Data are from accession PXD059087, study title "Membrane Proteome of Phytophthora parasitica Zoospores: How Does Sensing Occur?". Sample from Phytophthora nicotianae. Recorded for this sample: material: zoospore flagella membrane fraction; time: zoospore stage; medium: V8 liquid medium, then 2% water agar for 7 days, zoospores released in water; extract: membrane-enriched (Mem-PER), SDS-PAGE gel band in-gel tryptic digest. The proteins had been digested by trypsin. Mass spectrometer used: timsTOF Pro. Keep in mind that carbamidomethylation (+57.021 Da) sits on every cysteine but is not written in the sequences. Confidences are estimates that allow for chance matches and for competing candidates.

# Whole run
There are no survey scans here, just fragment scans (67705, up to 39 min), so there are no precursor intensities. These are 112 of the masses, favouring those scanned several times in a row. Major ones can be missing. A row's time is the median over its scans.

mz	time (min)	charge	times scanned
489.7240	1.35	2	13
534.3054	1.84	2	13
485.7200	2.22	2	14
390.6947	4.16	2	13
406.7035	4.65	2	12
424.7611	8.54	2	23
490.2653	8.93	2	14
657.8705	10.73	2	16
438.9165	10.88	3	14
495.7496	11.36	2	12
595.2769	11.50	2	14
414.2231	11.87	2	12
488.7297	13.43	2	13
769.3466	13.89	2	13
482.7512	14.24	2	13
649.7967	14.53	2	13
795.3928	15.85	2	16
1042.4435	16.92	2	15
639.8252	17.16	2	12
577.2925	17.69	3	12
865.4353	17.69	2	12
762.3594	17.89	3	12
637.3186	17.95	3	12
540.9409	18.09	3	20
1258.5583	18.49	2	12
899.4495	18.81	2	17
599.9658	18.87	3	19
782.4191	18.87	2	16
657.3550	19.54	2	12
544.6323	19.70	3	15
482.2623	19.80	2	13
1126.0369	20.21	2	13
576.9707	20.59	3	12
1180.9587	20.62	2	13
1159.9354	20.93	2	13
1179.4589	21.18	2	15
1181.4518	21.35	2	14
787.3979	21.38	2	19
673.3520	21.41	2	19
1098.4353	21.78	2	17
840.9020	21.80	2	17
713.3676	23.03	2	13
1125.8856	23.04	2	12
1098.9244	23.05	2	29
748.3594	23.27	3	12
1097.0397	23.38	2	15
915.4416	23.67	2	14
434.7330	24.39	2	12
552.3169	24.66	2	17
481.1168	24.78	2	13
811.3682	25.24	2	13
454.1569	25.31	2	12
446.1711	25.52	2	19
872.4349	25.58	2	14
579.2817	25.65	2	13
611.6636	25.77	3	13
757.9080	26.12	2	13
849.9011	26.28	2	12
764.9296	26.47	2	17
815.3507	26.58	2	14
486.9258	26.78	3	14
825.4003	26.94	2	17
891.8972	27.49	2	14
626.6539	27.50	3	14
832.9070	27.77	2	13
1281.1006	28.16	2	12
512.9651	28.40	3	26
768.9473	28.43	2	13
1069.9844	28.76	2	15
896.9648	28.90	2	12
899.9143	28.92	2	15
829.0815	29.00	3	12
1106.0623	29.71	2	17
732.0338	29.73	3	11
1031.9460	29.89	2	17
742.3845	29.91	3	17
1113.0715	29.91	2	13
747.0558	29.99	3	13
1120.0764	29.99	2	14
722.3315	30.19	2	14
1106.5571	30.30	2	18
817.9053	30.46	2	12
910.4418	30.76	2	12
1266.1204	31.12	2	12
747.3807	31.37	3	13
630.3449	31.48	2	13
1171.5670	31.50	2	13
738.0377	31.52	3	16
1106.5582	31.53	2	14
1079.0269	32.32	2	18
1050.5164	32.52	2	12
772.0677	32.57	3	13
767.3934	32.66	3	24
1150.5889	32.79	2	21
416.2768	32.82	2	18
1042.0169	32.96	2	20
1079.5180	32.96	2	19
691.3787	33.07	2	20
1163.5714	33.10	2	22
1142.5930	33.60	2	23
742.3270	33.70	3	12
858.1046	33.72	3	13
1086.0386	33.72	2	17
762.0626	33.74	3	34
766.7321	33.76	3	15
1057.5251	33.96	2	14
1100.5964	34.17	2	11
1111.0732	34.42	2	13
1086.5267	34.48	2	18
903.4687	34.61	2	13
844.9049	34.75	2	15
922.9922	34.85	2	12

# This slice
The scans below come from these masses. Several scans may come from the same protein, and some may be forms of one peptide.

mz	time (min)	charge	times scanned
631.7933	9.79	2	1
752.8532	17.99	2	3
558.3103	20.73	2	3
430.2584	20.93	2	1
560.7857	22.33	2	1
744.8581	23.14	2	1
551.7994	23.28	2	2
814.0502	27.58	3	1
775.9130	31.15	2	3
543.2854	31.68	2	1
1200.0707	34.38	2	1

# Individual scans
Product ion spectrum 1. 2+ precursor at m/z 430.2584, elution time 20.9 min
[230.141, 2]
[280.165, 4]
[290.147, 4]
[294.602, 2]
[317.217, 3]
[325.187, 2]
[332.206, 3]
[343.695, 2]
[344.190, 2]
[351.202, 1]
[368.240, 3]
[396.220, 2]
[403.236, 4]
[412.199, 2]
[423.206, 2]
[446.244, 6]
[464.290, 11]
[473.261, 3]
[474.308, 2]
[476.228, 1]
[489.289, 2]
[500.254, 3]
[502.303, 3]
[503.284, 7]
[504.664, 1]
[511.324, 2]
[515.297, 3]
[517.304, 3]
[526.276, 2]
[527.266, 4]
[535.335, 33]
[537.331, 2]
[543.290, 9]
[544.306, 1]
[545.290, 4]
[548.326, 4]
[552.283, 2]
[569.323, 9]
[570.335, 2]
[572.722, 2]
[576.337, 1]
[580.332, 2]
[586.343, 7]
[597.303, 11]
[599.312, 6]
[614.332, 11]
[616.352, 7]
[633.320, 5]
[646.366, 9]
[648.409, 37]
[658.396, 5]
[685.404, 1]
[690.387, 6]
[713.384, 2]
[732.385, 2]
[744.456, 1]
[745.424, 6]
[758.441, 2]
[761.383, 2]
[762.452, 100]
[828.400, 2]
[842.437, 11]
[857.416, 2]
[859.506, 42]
Possible peptides:
  PNIAFAVK (99%)
Ion assignments:
[230.141, 2] = ?
[280.165, 4] = ?
[290.147, 4] = ?
[294.602, 2] = ?
[317.217, 3] = y3
[325.187, 2] = b3
[332.206, 3] = ?
[343.695, 2] = ?
[344.190, 2] = ?
[351.202, 1] = ?
[368.240, 3] = ?
[396.220, 2] = b4
[403.236, 4] = int(IAFA)
[412.199, 2] = ?
[423.206, 2] = ?
[446.244, 6] = ?
[464.290, 11] = y4
[473.261, 3] = ?
[474.308, 2] = ?
[476.228, 1] = ?
[489.289, 2] = ?
[500.254, 3] = ?
[502.303, 3] = ?
[503.284, 7] = ?
[504.664, 1] = ?
[511.324, 2] = ?
[515.297, 3] = a5
[517.304, 3] = ?
[526.276, 2] = b5-NH3
[527.266, 4] = ?
[535.335, 33] = ?
[537.331, 2] = ?
[543.290, 9] = b5
[544.306, 1] = ?
[545.290, 4] = ?
[548.326, 4] = ?
[552.283, 2] = ?
[569.323, 9] = ?
[570.335, 2] = ?
[572.722, 2] = ?
[576.337, 1] = ?
[580.332, 2] = ?
[586.343, 7] = ?
[597.303, 11] = b6-NH3
[599.312, 6] = ?
[614.332, 11] = b6
[616.352, 7] = ?
[633.320, 5] = ?
[646.366, 9] = ?
[648.409, 37] = y6
[658.396, 5] = ?
[685.404, 1] = a7
[690.387, 6] = ?
[713.384, 2] = b7
[732.385, 2] = ?
[744.456, 1] = ?
[745.424, 6] = y7-NH3
[758.441, 2] = ?
[761.383, 2] = ?
[762.452, 100] = y7
[828.400, 2] = ?
[842.437, 11] = ?
[857.416, 2] = ?
[859.506, 42] = prec

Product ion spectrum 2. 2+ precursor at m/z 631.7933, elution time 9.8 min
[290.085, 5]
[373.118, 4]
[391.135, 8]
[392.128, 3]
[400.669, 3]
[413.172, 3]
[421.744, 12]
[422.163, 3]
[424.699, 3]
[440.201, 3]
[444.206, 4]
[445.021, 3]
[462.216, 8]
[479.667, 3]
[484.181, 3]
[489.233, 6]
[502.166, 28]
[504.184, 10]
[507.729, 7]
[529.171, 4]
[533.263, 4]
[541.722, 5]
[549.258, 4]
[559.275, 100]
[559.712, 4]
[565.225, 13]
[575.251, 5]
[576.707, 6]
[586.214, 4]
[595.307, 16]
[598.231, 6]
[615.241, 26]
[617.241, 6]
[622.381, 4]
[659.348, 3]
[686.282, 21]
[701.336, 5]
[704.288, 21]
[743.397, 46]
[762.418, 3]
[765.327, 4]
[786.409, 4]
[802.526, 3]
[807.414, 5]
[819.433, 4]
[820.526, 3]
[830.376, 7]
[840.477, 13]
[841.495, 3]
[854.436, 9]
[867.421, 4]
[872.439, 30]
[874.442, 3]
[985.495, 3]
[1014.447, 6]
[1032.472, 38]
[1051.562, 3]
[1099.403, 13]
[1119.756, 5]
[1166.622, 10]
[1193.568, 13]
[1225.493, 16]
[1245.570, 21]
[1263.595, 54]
Possible peptides:
  ETCELAPGEEK (90%)
Ion assignments:
[290.085, 5] = ?
[373.118, 4] = b3-H2O
[391.135, 8] = ?
[392.128, 3] = ?
[400.669, 3] = ?
[413.172, 3] = int(PGEE)
[421.744, 12] = ?
[422.163, 3] = ?
[424.699, 3] = ?
[440.201, 3] = ?
[444.206, 4] = y4-H2O
[445.021, 3] = ?
[462.216, 8] = ?
[479.667, 3] = ?
[484.181, 3] = ?
[489.233, 6] = ?
[502.166, 28] = b4-H2O
[504.184, 10] = ?
[507.729, 7] = y9-H2O(2+)
[529.171, 4] = ?
[533.263, 4] = ?
[541.722, 5] = ?
[549.258, 4] = ?
[559.275, 100] = y5
[559.712, 4] = ?
[565.225, 13] = ?
[575.251, 5] = ?
[576.707, 6] = ?
[586.214, 4] = ?
[595.307, 16] = ?
[598.231, 6] = ?
[615.241, 26] = b5-H2O
[617.241, 6] = ?
[622.381, 4] = ?
[659.348, 3] = ?
[686.282, 21] = b6-H2O
[701.336, 5] = ?
[704.288, 21] = ?
[743.397, 46] = y7
[762.418, 3] = ?
[765.327, 4] = ?
[786.409, 4] = ?
[802.526, 3] = ?
[807.414, 5] = ?
[819.433, 4] = ?
[820.526, 3] = ?
[830.376, 7] = ?
[840.477, 13] = ?
[841.495, 3] = ?
[854.436, 9] = y8-H2O
[867.421, 4] = ?
[872.439, 30] = y8
[874.442, 3] = ?
[985.495, 3] = ?
[1014.447, 6] = ?
[1032.472, 38] = y9
[1051.562, 3] = ?
[1099.403, 13] = ?
[1119.756, 5] = ?
[1166.622, 10] = ?
[1193.568, 13] = ?
[1225.493, 16] = ?
[1245.570, 21] = ?
[1263.595, 54] = ?

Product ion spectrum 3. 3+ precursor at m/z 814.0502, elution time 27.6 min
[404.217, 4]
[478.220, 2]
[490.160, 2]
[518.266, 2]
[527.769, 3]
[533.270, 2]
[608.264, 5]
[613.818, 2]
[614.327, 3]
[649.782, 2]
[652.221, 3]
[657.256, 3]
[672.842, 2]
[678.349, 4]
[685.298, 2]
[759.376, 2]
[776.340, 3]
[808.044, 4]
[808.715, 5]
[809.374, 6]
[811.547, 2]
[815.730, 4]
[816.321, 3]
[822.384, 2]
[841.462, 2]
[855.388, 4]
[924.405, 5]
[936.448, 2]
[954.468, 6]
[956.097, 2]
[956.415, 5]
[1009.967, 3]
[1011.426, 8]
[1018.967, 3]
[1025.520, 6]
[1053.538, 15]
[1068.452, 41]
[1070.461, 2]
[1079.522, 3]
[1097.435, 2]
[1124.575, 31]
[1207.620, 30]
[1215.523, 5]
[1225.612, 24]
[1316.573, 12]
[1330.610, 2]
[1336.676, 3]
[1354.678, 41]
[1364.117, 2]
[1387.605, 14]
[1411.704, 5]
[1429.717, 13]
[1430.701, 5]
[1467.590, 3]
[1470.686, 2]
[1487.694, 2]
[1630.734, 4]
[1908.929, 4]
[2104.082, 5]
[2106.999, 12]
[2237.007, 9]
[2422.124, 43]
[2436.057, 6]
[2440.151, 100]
Possible peptides:
  NSTSHQVTVVATFGSDEFEAEGK (99%)
Ion assignments:
[404.217, 4] = y4
[478.220, 2] = ?
[490.160, 2] = ?
[518.266, 2] = b10-H2O(2+)
[527.769, 3] = ?
[533.270, 2] = ?
[608.264, 5] = y11(2+)
[613.818, 2] = ?
[614.327, 3] = ?
[649.782, 2] = y12-H2O(2+)
[652.221, 3] = ?
[657.256, 3] = ?
[672.842, 2] = ?
[678.349, 4] = ?
[685.298, 2] = y13-H2O(2+)
[759.376, 2] = ?
[776.340, 3] = ?
[808.044, 4] = prec-H2O(3+)
[808.715, 5] = ?
[809.374, 6] = y7
[811.547, 2] = ?
[815.730, 4] = ?
[816.321, 3] = ?
[822.384, 2] = ?
[841.462, 2] = ?
[855.388, 4] = ?
[924.405, 5] = y8
[936.448, 2] = b9-H2O
[954.468, 6] = b9
[956.097, 2] = ?
[956.415, 5] = ?
[1009.967, 3] = b19-H2O(2+)
[1011.426, 8] = y9
[1018.967, 3] = b19(2+)
[1025.520, 6] = ?
[1053.538, 15] = b10
[1068.452, 41] = y10
[1070.461, 2] = ?
[1079.522, 3] = ?
[1097.435, 2] = ?
[1124.575, 31] = b11
[1207.620, 30] = b12-H2O
[1215.523, 5] = y11
[1225.612, 24] = b12
[1316.573, 12] = y12
[1330.610, 2] = ?
[1336.676, 3] = ?
[1354.678, 41] = b13-H2O
[1364.117, 2] = ?
[1387.605, 14] = y13
[1411.704, 5] = b14-H2O
[1429.717, 13] = b14
[1430.701, 5] = ?
[1467.590, 3] = ?
[1470.686, 2] = ?
[1487.694, 2] = ?
[1630.734, 4] = ?
[1908.929, 4] = ?
[2104.082, 5] = ?
[2106.999, 12] = ?
[2237.007, 9] = b21
[2422.124, 43] = ?
[2436.057, 6] = ?
[2440.151, 100] = prec

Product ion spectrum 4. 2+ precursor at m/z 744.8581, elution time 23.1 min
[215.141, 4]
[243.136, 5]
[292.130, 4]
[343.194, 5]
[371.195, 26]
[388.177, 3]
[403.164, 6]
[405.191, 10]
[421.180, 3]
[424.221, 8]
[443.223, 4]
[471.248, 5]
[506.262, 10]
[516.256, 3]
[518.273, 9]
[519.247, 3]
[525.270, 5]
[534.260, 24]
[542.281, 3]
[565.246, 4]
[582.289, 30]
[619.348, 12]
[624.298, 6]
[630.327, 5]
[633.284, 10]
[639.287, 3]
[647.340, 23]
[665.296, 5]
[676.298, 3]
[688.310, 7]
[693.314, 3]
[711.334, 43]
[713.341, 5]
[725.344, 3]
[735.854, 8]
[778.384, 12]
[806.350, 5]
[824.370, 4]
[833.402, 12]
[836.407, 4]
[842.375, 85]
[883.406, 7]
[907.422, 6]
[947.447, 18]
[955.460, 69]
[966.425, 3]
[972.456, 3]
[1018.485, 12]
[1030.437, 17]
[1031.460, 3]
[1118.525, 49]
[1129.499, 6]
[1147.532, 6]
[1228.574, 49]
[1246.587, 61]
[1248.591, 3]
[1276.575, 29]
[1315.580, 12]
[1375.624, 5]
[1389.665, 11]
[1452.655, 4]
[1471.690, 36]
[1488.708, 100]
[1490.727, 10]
Possible peptides:
  LEQYLMEGTYNK (99%)
Ion assignments:
[215.141, 4] = a2
[243.136, 5] = b2
[292.130, 4] = int(QY)
[343.194, 5] = a3
[371.195, 26] = b3
[388.177, 3] = ?
[403.164, 6] = ?
[405.191, 10] = ?
[421.180, 3] = ?
[424.221, 8] = y3
[443.223, 4] = ?
[471.248, 5] = ?
[506.262, 10] = a4
[516.256, 3] = ?
[518.273, 9] = ?
[519.247, 3] = ?
[525.270, 5] = y4
[534.260, 24] = b4
[542.281, 3] = ?
[565.246, 4] = ?
[582.289, 30] = y5
[619.348, 12] = a5
[624.298, 6] = ?
[630.327, 5] = ?
[633.284, 10] = ?
[639.287, 3] = ?
[647.340, 23] = b5
[665.296, 5] = ?
[676.298, 3] = ?
[688.310, 7] = y11(2+)
[693.314, 3] = y6-H2O
[711.334, 43] = y6
[713.341, 5] = ?
[725.344, 3] = ?
[735.854, 8] = prec-H2O(2+)
[778.384, 12] = b6
[806.350, 5] = ?
[824.370, 4] = y7-H2O
[833.402, 12] = ?
[836.407, 4] = ?
[842.375, 85] = y7
[883.406, 7] = ?
[907.422, 6] = b7
[947.447, 18] = ?
[955.460, 69] = y8
[966.425, 3] = ?
[972.456, 3] = ?
[1018.485, 12] = ?
[1030.437, 17] = ?
[1031.460, 3] = ?
[1118.525, 49] = y9
[1129.499, 6] = ?
[1147.532, 6] = ?
[1228.574, 49] = b10
[1246.587, 61] = y10
[1248.591, 3] = ?
[1276.575, 29] = ?
[1315.580, 12] = ?
[1375.624, 5] = y11
[1389.665, 11] = ?
[1452.655, 4] = ?
[1471.690, 36] = ?
[1488.708, 100] = prec
[1490.727, 10] = ?

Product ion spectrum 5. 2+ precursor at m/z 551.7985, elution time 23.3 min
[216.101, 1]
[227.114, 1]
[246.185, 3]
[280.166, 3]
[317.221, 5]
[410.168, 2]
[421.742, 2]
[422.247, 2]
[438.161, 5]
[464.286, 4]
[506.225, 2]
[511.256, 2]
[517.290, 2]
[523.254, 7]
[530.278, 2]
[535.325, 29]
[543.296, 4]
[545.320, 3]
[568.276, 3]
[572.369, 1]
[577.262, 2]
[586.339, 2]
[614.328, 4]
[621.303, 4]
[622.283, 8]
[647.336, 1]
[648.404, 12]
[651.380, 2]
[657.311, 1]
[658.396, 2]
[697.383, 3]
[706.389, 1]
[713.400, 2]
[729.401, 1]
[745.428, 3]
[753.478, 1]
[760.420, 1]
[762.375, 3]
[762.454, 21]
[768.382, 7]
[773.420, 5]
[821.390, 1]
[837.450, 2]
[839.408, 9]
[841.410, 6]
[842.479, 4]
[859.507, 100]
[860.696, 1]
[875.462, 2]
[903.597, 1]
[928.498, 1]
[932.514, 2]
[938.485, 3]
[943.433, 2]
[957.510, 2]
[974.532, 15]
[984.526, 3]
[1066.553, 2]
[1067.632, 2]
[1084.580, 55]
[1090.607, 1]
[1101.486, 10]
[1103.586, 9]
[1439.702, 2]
Against scan 1, this peptide measures about 243.08 Da heavier. Recurring here: scan 1's y3, y4, y6 and y7. Shifted by that mass: that scan's b3 to 568.276 (b5 here).
Possible peptides:
  QDPNIAFAVK (99%)
Ion assignments:
[216.101, 1] = a2
[227.114, 1] = ?
[246.185, 3] = y2
[280.166, 3] = ?
[317.221, 5] = y3
[410.168, 2] = ?
[421.742, 2] = y8-NH3(2+)
[422.247, 2] = ?
[438.161, 5] = b4-NH3
[464.286, 4] = y4
[506.225, 2] = ?
[511.256, 2] = ?
[517.290, 2] = ?
[523.254, 7] = ?
[530.278, 2] = ?
[535.325, 29] = y5
[543.296, 4] = int(PNIAF)
[545.320, 3] = ?
[568.276, 3] = b5
[572.369, 1] = ?
[577.262, 2] = ?
[586.339, 2] = ?
[614.328, 4] = int(PNIAFA)
[621.303, 4] = b6-H2O
[622.283, 8] = b6-NH3
[647.336, 1] = ?
[648.404, 12] = y6
[651.380, 2] = ?
[657.311, 1] = ?
[658.396, 2] = ?
[697.383, 3] = ?
[706.389, 1] = ?
[713.400, 2] = ?
[729.401, 1] = ?
[745.428, 3] = y7-NH3
[753.478, 1] = ?
[760.420, 1] = ?
[762.375, 3] = ?
[762.454, 21] = y7
[768.382, 7] = b7-H2O
[773.420, 5] = ?
[821.390, 1] = ?
[837.450, 2] = ?
[839.408, 9] = b8-H2O
[841.410, 6] = ?
[842.479, 4] = y8-NH3
[859.507, 100] = y8
[860.696, 1] = ?
[875.462, 2] = ?
[903.597, 1] = ?
[928.498, 1] = ?
[932.514, 2] = ?
[938.485, 3] = b9-H2O
[943.433, 2] = ?
[957.510, 2] = y9-NH3
[974.532, 15] = y9
[984.526, 3] = ?
[1066.553, 2] = ?
[1067.632, 2] = ?
[1084.580, 55] = ?
[1090.607, 1] = ?
[1101.486, 10] = ?
[1103.586, 9] = ?
[1439.702, 2] = ?

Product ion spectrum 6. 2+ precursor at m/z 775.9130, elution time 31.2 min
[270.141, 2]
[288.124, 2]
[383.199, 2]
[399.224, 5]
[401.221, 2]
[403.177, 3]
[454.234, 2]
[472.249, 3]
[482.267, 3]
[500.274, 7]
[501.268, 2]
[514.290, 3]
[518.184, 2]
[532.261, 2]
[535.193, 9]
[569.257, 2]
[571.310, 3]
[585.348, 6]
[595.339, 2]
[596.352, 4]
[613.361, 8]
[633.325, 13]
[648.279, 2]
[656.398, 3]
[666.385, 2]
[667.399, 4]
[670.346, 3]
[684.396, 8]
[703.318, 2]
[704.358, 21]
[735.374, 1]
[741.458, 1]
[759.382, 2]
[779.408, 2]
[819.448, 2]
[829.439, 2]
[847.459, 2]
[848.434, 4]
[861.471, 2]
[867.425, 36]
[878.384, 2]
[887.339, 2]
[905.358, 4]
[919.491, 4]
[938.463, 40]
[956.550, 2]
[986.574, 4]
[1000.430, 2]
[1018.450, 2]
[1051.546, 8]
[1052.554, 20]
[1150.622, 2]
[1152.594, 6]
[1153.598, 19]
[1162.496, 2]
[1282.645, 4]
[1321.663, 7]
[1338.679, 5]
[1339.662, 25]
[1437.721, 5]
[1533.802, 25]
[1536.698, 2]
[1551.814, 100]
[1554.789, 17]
Possible peptides:
  LVGETLAYATELDR (99%)
Ion assignments:
[270.141, 2] = ?
[288.124, 2] = ?
[383.199, 2] = ?
[399.224, 5] = b4
[401.221, 2] = ?
[403.177, 3] = ?
[454.234, 2] = ?
[472.249, 3] = ?
[482.267, 3] = b5-H2O
[500.274, 7] = b5
[501.268, 2] = ?
[514.290, 3] = ?
[518.184, 2] = ?
[532.261, 2] = ?
[535.193, 9] = ?
[569.257, 2] = ?
[571.310, 3] = ?
[585.348, 6] = ?
[595.339, 2] = ?
[596.352, 4] = ?
[613.361, 8] = b6
[633.325, 13] = y5
[648.279, 2] = ?
[656.398, 3] = a7
[666.385, 2] = b7-H2O
[667.399, 4] = ?
[670.346, 3] = ?
[684.396, 8] = b7
[703.318, 2] = ?
[704.358, 21] = y6
[735.374, 1] = ?
[741.458, 1] = ?
[759.382, 2] = ?
[779.408, 2] = ?
[819.448, 2] = ?
[829.439, 2] = ?
[847.459, 2] = b8
[848.434, 4] = ?
[861.471, 2] = ?
[867.425, 36] = y7
[878.384, 2] = ?
[887.339, 2] = ?
[905.358, 4] = ?
[919.491, 4] = ?
[938.463, 40] = y8
[956.550, 2] = ?
[986.574, 4] = ?
[1000.430, 2] = ?
[1018.450, 2] = ?
[1051.546, 8] = y9
[1052.554, 20] = ?
[1150.622, 2] = ?
[1152.594, 6] = y10
[1153.598, 19] = ?
[1162.496, 2] = ?
[1282.645, 4] = ?
[1321.663, 7] = ?
[1338.679, 5] = ?
[1339.662, 25] = ?
[1437.721, 5] = y13
[1533.802, 25] = ?
[1536.698, 2] = ?
[1551.814, 100] = ?
[1554.789, 17] = ?

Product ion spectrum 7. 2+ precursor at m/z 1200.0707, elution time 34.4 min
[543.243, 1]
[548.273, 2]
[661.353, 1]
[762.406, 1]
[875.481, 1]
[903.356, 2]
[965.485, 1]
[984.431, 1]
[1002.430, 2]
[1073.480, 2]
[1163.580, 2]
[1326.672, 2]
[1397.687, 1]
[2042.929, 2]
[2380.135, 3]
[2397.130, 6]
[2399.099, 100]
Possible peptides:
  ENIADCAEVAYQCLTLSDAQK (90%)
Ion assignments:
[543.243, 1] = b5
[548.273, 2] = y5
[661.353, 1] = y6
[762.406, 1] = y7
[875.481, 1] = y8
[903.356, 2] = b8
[965.485, 1] = ?
[984.431, 1] = b9-H2O
[1002.430, 2] = b9
[1073.480, 2] = b10
[1163.580, 2] = y10
[1326.672, 2] = ?
[1397.687, 1] = y12
[2042.929, 2] = y18
[2380.135, 3] = ?
[2397.130, 6] = ?
[2399.099, 100] = prec

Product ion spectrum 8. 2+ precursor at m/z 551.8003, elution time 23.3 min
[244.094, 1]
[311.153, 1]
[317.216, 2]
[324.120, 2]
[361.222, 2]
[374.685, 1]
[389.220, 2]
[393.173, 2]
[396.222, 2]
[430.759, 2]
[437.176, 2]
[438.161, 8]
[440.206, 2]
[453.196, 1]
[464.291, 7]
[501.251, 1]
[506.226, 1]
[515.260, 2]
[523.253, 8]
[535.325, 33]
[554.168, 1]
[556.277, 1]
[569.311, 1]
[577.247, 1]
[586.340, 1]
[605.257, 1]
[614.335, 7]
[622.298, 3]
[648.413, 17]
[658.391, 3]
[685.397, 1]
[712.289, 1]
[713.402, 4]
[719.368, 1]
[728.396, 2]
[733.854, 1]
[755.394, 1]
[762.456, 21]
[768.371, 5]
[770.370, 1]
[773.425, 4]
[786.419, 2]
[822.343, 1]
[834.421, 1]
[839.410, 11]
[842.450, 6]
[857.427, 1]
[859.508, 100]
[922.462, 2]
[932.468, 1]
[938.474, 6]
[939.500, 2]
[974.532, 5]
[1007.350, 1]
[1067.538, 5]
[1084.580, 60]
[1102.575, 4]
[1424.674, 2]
The same precursor as scan 5 and at about the same time. Shared peaks include that scan's y3, y4, y5, y6, y7, y8 and y9.
Possible peptides:
  QDPNIAFAVK (99%)
Ion assignments:
[244.094, 1] = b2
[311.153, 1] = ?
[317.216, 2] = y3
[324.120, 2] = b3-NH3
[361.222, 2] = ?
[374.685, 1] = ?
[389.220, 2] = int(AFAV)
[393.173, 2] = ?
[396.222, 2] = ?
[430.759, 2] = ?
[437.176, 2] = b4-H2O
[438.161, 8] = b4-NH3
[440.206, 2] = ?
[453.196, 1] = ?
[464.291, 7] = y4
[501.251, 1] = ?
[506.226, 1] = ?
[515.260, 2] = ?
[523.253, 8] = ?
[535.325, 33] = y5
[554.168, 1] = ?
[556.277, 1] = ?
[569.311, 1] = ?
[577.247, 1] = ?
[586.340, 1] = ?
[605.257, 1] = ?
[614.335, 7] = int(PNIAFA)
[622.298, 3] = b6-NH3
[648.413, 17] = y6
[658.391, 3] = ?
[685.397, 1] = ?
[712.289, 1] = ?
[713.402, 4] = ?
[719.368, 1] = ?
[728.396, 2] = ?
[733.854, 1] = ?
[755.394, 1] = ?
[762.456, 21] = y7
[768.371, 5] = b7-H2O
[770.370, 1] = ?
[773.425, 4] = ?
[786.419, 2] = ?
[822.343, 1] = ?
[834.421, 1] = ?
[839.410, 11] = b8-H2O
[842.450, 6] = ?
[857.427, 1] = b8
[859.508, 100] = y8
[922.462, 2] = ?
[932.468, 1] = ?
[938.474, 6] = b9-H2O
[939.500, 2] = ?
[974.532, 5] = y9
[1007.350, 1] = ?
[1067.538, 5] = ?
[1084.580, 60] = ?
[1102.575, 4] = ?
[1424.674, 2] = ?

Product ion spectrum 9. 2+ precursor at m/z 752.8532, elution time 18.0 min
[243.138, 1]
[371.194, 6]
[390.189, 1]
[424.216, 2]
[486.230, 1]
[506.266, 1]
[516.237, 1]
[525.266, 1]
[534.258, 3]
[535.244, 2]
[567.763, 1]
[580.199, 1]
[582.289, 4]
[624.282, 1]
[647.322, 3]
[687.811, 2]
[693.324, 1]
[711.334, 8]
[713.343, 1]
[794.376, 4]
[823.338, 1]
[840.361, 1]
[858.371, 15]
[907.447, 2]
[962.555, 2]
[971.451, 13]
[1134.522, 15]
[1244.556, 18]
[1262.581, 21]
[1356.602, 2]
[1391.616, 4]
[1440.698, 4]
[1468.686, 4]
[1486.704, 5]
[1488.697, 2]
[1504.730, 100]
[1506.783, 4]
Compared with scan 4, the neutral mass is about 15.99 Da heavier. The peaks in common include that scan's b2, b3, b4, y3, y4, y5 and y6. Moved by the same mass: scan 4's b6 to 794.376, b10 to 1244.556, y7 to 858.371, y8 to 971.451, y9 to 1134.522.
Possible peptides:
  LEQYLM(+15.99)EGTYNK (99%)
Ion assignments:
[243.138, 1] = b2
[371.194, 6] = b3
[390.189, 1] = ?
[424.216, 2] = y3
[486.230, 1] = y8(2+)
[506.266, 1] = a4
[516.237, 1] = ?
[525.266, 1] = y4
[534.258, 3] = b4
[535.244, 2] = ?
[567.763, 1] = y9(2+)
[580.199, 1] = ?
[582.289, 4] = y5
[624.282, 1] = ?
[647.322, 3] = ?
[687.811, 2] = y11-NH3(2+)
[693.324, 1] = y6-H2O
[711.334, 8] = y6
[713.343, 1] = ?
[794.376, 4] = b6
[823.338, 1] = ?
[840.361, 1] = y7-H2O
[858.371, 15] = y7
[907.447, 2] = ?
[962.555, 2] = ?
[971.451, 13] = y8
[1134.522, 15] = y9
[1244.556, 18] = b10
[1262.581, 21] = y10
[1356.602, 2] = ?
[1391.616, 4] = y11
[1440.698, 4] = ?
[1468.686, 4] = ?
[1486.704, 5] = ?
[1488.697, 2] = ?
[1504.730, 100] = ?
[1506.783, 4] = ?

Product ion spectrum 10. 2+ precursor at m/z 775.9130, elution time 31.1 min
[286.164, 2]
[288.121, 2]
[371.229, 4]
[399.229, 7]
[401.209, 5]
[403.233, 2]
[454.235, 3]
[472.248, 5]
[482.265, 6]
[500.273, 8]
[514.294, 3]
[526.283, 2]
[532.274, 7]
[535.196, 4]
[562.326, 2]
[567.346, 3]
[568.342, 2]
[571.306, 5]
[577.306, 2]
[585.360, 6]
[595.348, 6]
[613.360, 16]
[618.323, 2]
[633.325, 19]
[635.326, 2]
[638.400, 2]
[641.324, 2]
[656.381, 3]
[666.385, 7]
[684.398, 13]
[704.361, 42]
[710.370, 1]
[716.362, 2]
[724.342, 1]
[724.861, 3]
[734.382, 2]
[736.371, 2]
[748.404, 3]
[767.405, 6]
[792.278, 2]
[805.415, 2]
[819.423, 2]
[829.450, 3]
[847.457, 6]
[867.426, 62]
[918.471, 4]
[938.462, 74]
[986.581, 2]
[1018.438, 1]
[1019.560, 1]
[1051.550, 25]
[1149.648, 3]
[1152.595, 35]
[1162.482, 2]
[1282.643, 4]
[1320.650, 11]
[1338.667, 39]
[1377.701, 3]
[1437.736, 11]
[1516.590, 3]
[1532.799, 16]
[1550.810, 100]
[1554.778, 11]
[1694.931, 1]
Same precursor as scan 6 and at about the same time. Recurring here: scan 6's b8, y5, y6, y7, y8, y9, y10 and y13.
Possible peptides:
  LVGETLAYATELDR (99%)
Ion assignments:
[286.164, 2] = ?
[288.121, 2] = int(GET)
[371.229, 4] = a4
[399.229, 7] = b4
[401.209, 5] = int(GETL)
[403.233, 2] = y3
[454.235, 3] = ?
[472.248, 5] = ?
[482.265, 6] = b5-H2O
[500.273, 8] = b5
[514.294, 3] = ?
[526.283, 2] = y9(2+)
[532.274, 7] = y4
[535.196, 4] = ?
[562.326, 2] = ?
[567.346, 3] = ?
[568.342, 2] = ?
[571.306, 5] = ?
[577.306, 2] = ?
[585.360, 6] = ?
[595.348, 6] = b6-H2O
[613.360, 16] = b6
[618.323, 2] = ?
[633.325, 19] = y5
[635.326, 2] = ?
[638.400, 2] = ?
[641.324, 2] = y11(2+)
[656.381, 3] = ?
[666.385, 7] = b7-H2O
[684.398, 13] = b7
[704.361, 42] = y6
[710.370, 1] = y13-H2O(2+)
[716.362, 2] = ?
[724.342, 1] = ?
[724.861, 3] = ?
[734.382, 2] = ?
[736.371, 2] = ?
[748.404, 3] = ?
[767.405, 6] = prec-NH3(2+)
[792.278, 2] = ?
[805.415, 2] = ?
[819.423, 2] = ?
[829.450, 3] = b8-H2O
[847.457, 6] = b8
[867.426, 62] = y7
[918.471, 4] = ?
[938.462, 74] = y8
[986.581, 2] = ?
[1018.438, 1] = ?
[1019.560, 1] = b10
[1051.550, 25] = y9
[1149.648, 3] = ?
[1152.595, 35] = y10
[1162.482, 2] = ?
[1282.643, 4] = ?
[1320.650, 11] = y12-H2O
[1338.667, 39] = y12
[1377.701, 3] = ?
[1437.736, 11] = y13
[1516.590, 3] = ?
[1532.799, 16] = ?
[1550.810, 100] = prec
[1554.778, 11] = ?
[1694.931, 1] = ?

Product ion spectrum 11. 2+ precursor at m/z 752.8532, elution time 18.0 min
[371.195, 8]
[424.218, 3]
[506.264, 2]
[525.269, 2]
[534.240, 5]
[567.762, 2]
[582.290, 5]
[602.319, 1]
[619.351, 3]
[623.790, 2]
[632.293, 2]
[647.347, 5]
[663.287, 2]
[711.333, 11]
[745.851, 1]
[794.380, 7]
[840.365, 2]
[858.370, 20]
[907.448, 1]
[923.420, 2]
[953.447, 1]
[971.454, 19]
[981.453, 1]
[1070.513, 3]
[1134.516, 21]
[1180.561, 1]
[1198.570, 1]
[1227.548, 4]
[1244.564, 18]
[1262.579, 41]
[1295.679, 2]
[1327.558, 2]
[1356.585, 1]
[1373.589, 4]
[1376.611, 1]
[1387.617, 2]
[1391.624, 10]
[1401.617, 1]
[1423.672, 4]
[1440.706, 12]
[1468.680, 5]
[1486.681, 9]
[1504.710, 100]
Same precursor as scan 9 and at about the same time. The peaks in common include scan 9's y5, y6, y7, y8, y9, y9(2+), y10 and y11.
Possible peptides:
  LEQYLM(+15.99)EGTYNK (99%)
Ion assignments:
[371.195, 8] = b3
[424.218, 3] = y3
[506.264, 2] = ?
[525.269, 2] = y4
[534.240, 5] = ?
[567.762, 2] = y9(2+)
[582.290, 5] = y5
[602.319, 1] = ?
[619.351, 3] = a5
[623.790, 2] = ?
[632.293, 2] = ?
[647.347, 5] = b5
[663.287, 2] = ?
[711.333, 11] = y6
[745.851, 1] = ?
[794.380, 7] = b6
[840.365, 2] = y7-H2O
[858.370, 20] = y7
[907.448, 1] = ?
[923.420, 2] = b7
[953.447, 1] = y8-H2O
[971.454, 19] = y8
[981.453, 1] = ?
[1070.513, 3] = y9-CH4SO
[1134.516, 21] = y9
[1180.561, 1] = b10-CH4SO
[1198.570, 1] = ?
[1227.548, 4] = ?
[1244.564, 18] = b10
[1262.579, 41] = y10
[1295.679, 2] = ?
[1327.558, 2] = ?
[1356.585, 1] = ?
[1373.589, 4] = ?
[1376.611, 1] = ?
[1387.617, 2] = ?
[1391.624, 10] = y11
[1401.617, 1] = ?
[1423.672, 4] = ?
[1440.706, 12] = ?
[1468.680, 5] = ?
[1486.681, 9] = ?
[1504.710, 100] = prec

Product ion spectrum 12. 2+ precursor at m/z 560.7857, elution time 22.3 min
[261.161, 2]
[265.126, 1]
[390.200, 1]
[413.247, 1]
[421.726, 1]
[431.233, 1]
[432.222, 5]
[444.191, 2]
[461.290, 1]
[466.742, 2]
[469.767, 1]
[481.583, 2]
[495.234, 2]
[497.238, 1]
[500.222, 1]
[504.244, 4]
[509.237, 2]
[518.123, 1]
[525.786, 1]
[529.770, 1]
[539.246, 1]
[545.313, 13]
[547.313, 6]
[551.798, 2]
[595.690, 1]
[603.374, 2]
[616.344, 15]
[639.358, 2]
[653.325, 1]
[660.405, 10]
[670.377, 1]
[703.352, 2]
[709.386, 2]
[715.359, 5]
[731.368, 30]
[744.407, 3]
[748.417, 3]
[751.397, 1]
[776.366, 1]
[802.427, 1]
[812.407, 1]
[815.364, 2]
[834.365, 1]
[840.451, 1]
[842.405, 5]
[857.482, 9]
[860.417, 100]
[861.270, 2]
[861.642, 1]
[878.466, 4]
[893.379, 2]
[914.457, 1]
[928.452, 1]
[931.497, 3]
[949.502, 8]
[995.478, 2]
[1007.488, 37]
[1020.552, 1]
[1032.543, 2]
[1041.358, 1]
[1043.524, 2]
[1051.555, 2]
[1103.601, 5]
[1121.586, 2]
Possible peptides:
  IFEDALQER (99%)
Ion assignments:
[261.161, 2] = b2
[265.126, 1] = ?
[390.200, 1] = b3
[413.247, 1] = ?
[421.726, 1] = ?
[431.233, 1] = ?
[432.222, 5] = y3
[444.191, 2] = ?
[461.290, 1] = ?
[466.742, 2] = ?
[469.767, 1] = ?
[481.583, 2] = ?
[495.234, 2] = y8-H2O(2+)
[497.238, 1] = ?
[500.222, 1] = ?
[504.244, 4] = y8(2+)
[509.237, 2] = ?
[518.123, 1] = ?
[525.786, 1] = ?
[529.770, 1] = ?
[539.246, 1] = ?
[545.313, 13] = y4
[547.313, 6] = ?
[551.798, 2] = ?
[595.690, 1] = ?
[603.374, 2] = ?
[616.344, 15] = y5
[639.358, 2] = ?
[653.325, 1] = ?
[660.405, 10] = ?
[670.377, 1] = ?
[703.352, 2] = ?
[709.386, 2] = ?
[715.359, 5] = ?
[731.368, 30] = y6
[744.407, 3] = ?
[748.417, 3] = ?
[751.397, 1] = ?
[776.366, 1] = ?
[802.427, 1] = ?
[812.407, 1] = ?
[815.364, 2] = ?
[834.365, 1] = ?
[840.451, 1] = ?
[842.405, 5] = y7-H2O
[857.482, 9] = ?
[860.417, 100] = y7
[861.270, 2] = ?
[861.642, 1] = ?
[878.466, 4] = ?
[893.379, 2] = ?
[914.457, 1] = ?
[928.452, 1] = b8-H2O
[931.497, 3] = ?
[949.502, 8] = ?
[995.478, 2] = ?
[1007.488, 37] = y8
[1020.552, 1] = ?
[1032.543, 2] = ?
[1041.358, 1] = ?
[1043.524, 2] = ?
[1051.555, 2] = ?
[1103.601, 5] = ?
[1121.586, 2] = ?

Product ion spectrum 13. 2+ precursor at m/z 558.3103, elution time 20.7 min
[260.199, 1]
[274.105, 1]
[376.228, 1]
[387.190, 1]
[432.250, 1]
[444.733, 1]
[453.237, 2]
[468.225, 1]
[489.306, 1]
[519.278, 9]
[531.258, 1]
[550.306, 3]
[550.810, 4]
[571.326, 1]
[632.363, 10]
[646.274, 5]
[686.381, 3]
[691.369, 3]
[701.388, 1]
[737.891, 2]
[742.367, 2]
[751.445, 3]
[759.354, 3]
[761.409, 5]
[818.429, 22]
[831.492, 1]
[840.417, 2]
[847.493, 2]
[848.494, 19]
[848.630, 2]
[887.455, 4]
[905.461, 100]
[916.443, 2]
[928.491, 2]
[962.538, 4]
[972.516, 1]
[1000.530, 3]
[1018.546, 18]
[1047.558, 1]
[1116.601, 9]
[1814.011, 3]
Possible peptides: unidentified

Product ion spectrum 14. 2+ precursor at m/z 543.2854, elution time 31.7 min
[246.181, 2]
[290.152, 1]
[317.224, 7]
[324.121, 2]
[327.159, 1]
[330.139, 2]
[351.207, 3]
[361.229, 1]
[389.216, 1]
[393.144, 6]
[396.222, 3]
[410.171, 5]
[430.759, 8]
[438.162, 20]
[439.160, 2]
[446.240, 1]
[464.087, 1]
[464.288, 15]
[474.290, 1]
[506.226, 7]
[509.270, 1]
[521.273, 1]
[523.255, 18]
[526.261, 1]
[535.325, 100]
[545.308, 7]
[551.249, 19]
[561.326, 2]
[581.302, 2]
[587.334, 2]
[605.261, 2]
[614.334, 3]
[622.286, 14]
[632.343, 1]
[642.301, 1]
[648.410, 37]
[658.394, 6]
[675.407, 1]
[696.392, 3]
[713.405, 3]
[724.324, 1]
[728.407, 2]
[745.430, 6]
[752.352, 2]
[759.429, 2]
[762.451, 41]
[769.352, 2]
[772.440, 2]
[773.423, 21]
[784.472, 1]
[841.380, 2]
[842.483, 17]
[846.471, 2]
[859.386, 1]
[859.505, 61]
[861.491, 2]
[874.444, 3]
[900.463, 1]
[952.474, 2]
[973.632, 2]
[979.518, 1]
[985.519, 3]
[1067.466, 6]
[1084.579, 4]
Compared with scan 5, this peptide measures about 17.03 Da lighter. The peaks in common include scan 5's y2, y3, y4, y5, y6, y7 and y8. Moved by the same mass: that scan's b5 to 551.249.
Possible peptides:
  (-17.03)-QDPNIAFAVK (99%)
Ion assignments:
[246.181, 2] = y2
[290.152, 1] = int(AFA)
[317.224, 7] = y3
[324.121, 2] = b3
[327.159, 1] = ?
[330.139, 2] = ?
[351.207, 3] = ?
[361.229, 1] = ?
[389.216, 1] = int(AFAV)
[393.144, 6] = ?
[396.222, 3] = int(PNIA)
[410.171, 5] = a4
[430.759, 8] = ?
[438.162, 20] = b4
[439.160, 2] = ?
[446.240, 1] = int(NIAF)
[464.087, 1] = ?
[464.288, 15] = y4
[474.290, 1] = ?
[506.226, 7] = ?
[509.270, 1] = ?
[521.273, 1] = ?
[523.255, 18] = a5
[526.261, 1] = ?
[535.325, 100] = y5
[545.308, 7] = ?
[551.249, 19] = b5
[561.326, 2] = ?
[581.302, 2] = ?
[587.334, 2] = ?
[605.261, 2] = b6-NH3
[614.334, 3] = int(PNIAFA)
[622.286, 14] = b6
[632.343, 1] = ?
[642.301, 1] = ?
[648.410, 37] = y6
[658.394, 6] = ?
[675.407, 1] = ?
[696.392, 3] = ?
[713.405, 3] = ?
[724.324, 1] = ?
[728.407, 2] = ?
[745.430, 6] = y7-NH3
[752.352, 2] = ?
[759.429, 2] = ?
[762.451, 41] = y7
[769.352, 2] = b7
[772.440, 2] = ?
[773.423, 21] = ?
[784.472, 1] = ?
[841.380, 2] = ?
[842.483, 17] = y8-NH3
[846.471, 2] = ?
[859.386, 1] = ?
[859.505, 61] = y8
[861.491, 2] = ?
[874.444, 3] = ?
[900.463, 1] = ?
[952.474, 2] = ?
[973.632, 2] = ?
[979.518, 1] = ?
[985.519, 3] = ?
[1067.466, 6] = ?
[1084.579, 4] = ?

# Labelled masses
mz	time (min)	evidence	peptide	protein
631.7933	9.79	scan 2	ETCELAPGEEK	Uncharacterized protein (A0A0W8CJX2)
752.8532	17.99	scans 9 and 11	LEQYLM(+15.99)EGTYNK	26S proteasome non-ATPase regulatory subunit 8 A (A0A0W8C3J6)
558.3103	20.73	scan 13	unknown	-
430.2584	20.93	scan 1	PNIAFAVK	26S proteasome non-ATPase regulatory subunit 8 A (A0A0W8C3J6)
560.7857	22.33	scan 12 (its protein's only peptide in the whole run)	IFEDALQER	PH domain-containing protein (W2P6W0) (rests on one peptide)
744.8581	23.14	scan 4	LEQYLMEGTYNK	26S proteasome non-ATPase regulatory subunit 8 A (A0A0W8C3J6)
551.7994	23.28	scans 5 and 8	QDPNIAFAVK	26S proteasome non-ATPase regulatory subunit 8 A (A0A0W8C3J6)
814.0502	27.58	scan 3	NSTSHQVTVVATFGSDEFEAEGK	Uncharacterized protein (A0A0W8CJX2)
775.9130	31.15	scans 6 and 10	LVGETLAYATELDR	26S proteasome non-ATPase regulatory subunit 8 A (A0A0W8C3J6)
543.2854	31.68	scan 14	(-17.03)-QDPNIAFAVK	26S proteasome non-ATPase regulatory subunit 8 A (A0A0W8C3J6)
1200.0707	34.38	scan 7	ENIADCAEVAYQCLTLSDAQK	26S proteasome non-ATPase regulatory subunit 8 A (A0A0W8C3J6)

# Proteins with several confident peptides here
- Scans 1, 4, 5, 6, 7, 8, 9, 10, 11 and 14: 5 peptides of 26S proteasome non-ATPase regulatory subunit 8 A (AM587_10014919, A0A0W8C3J6). These scans cover residues 135-156, 182-202 and 249-262 of its 264 residues.
- Scans 2 and 3: 2 peptides of Uncharacterized protein (AM587_10012498, A0A0W8CJX2). These scans cover residues 46-68 and 73-83 of its 152 residues.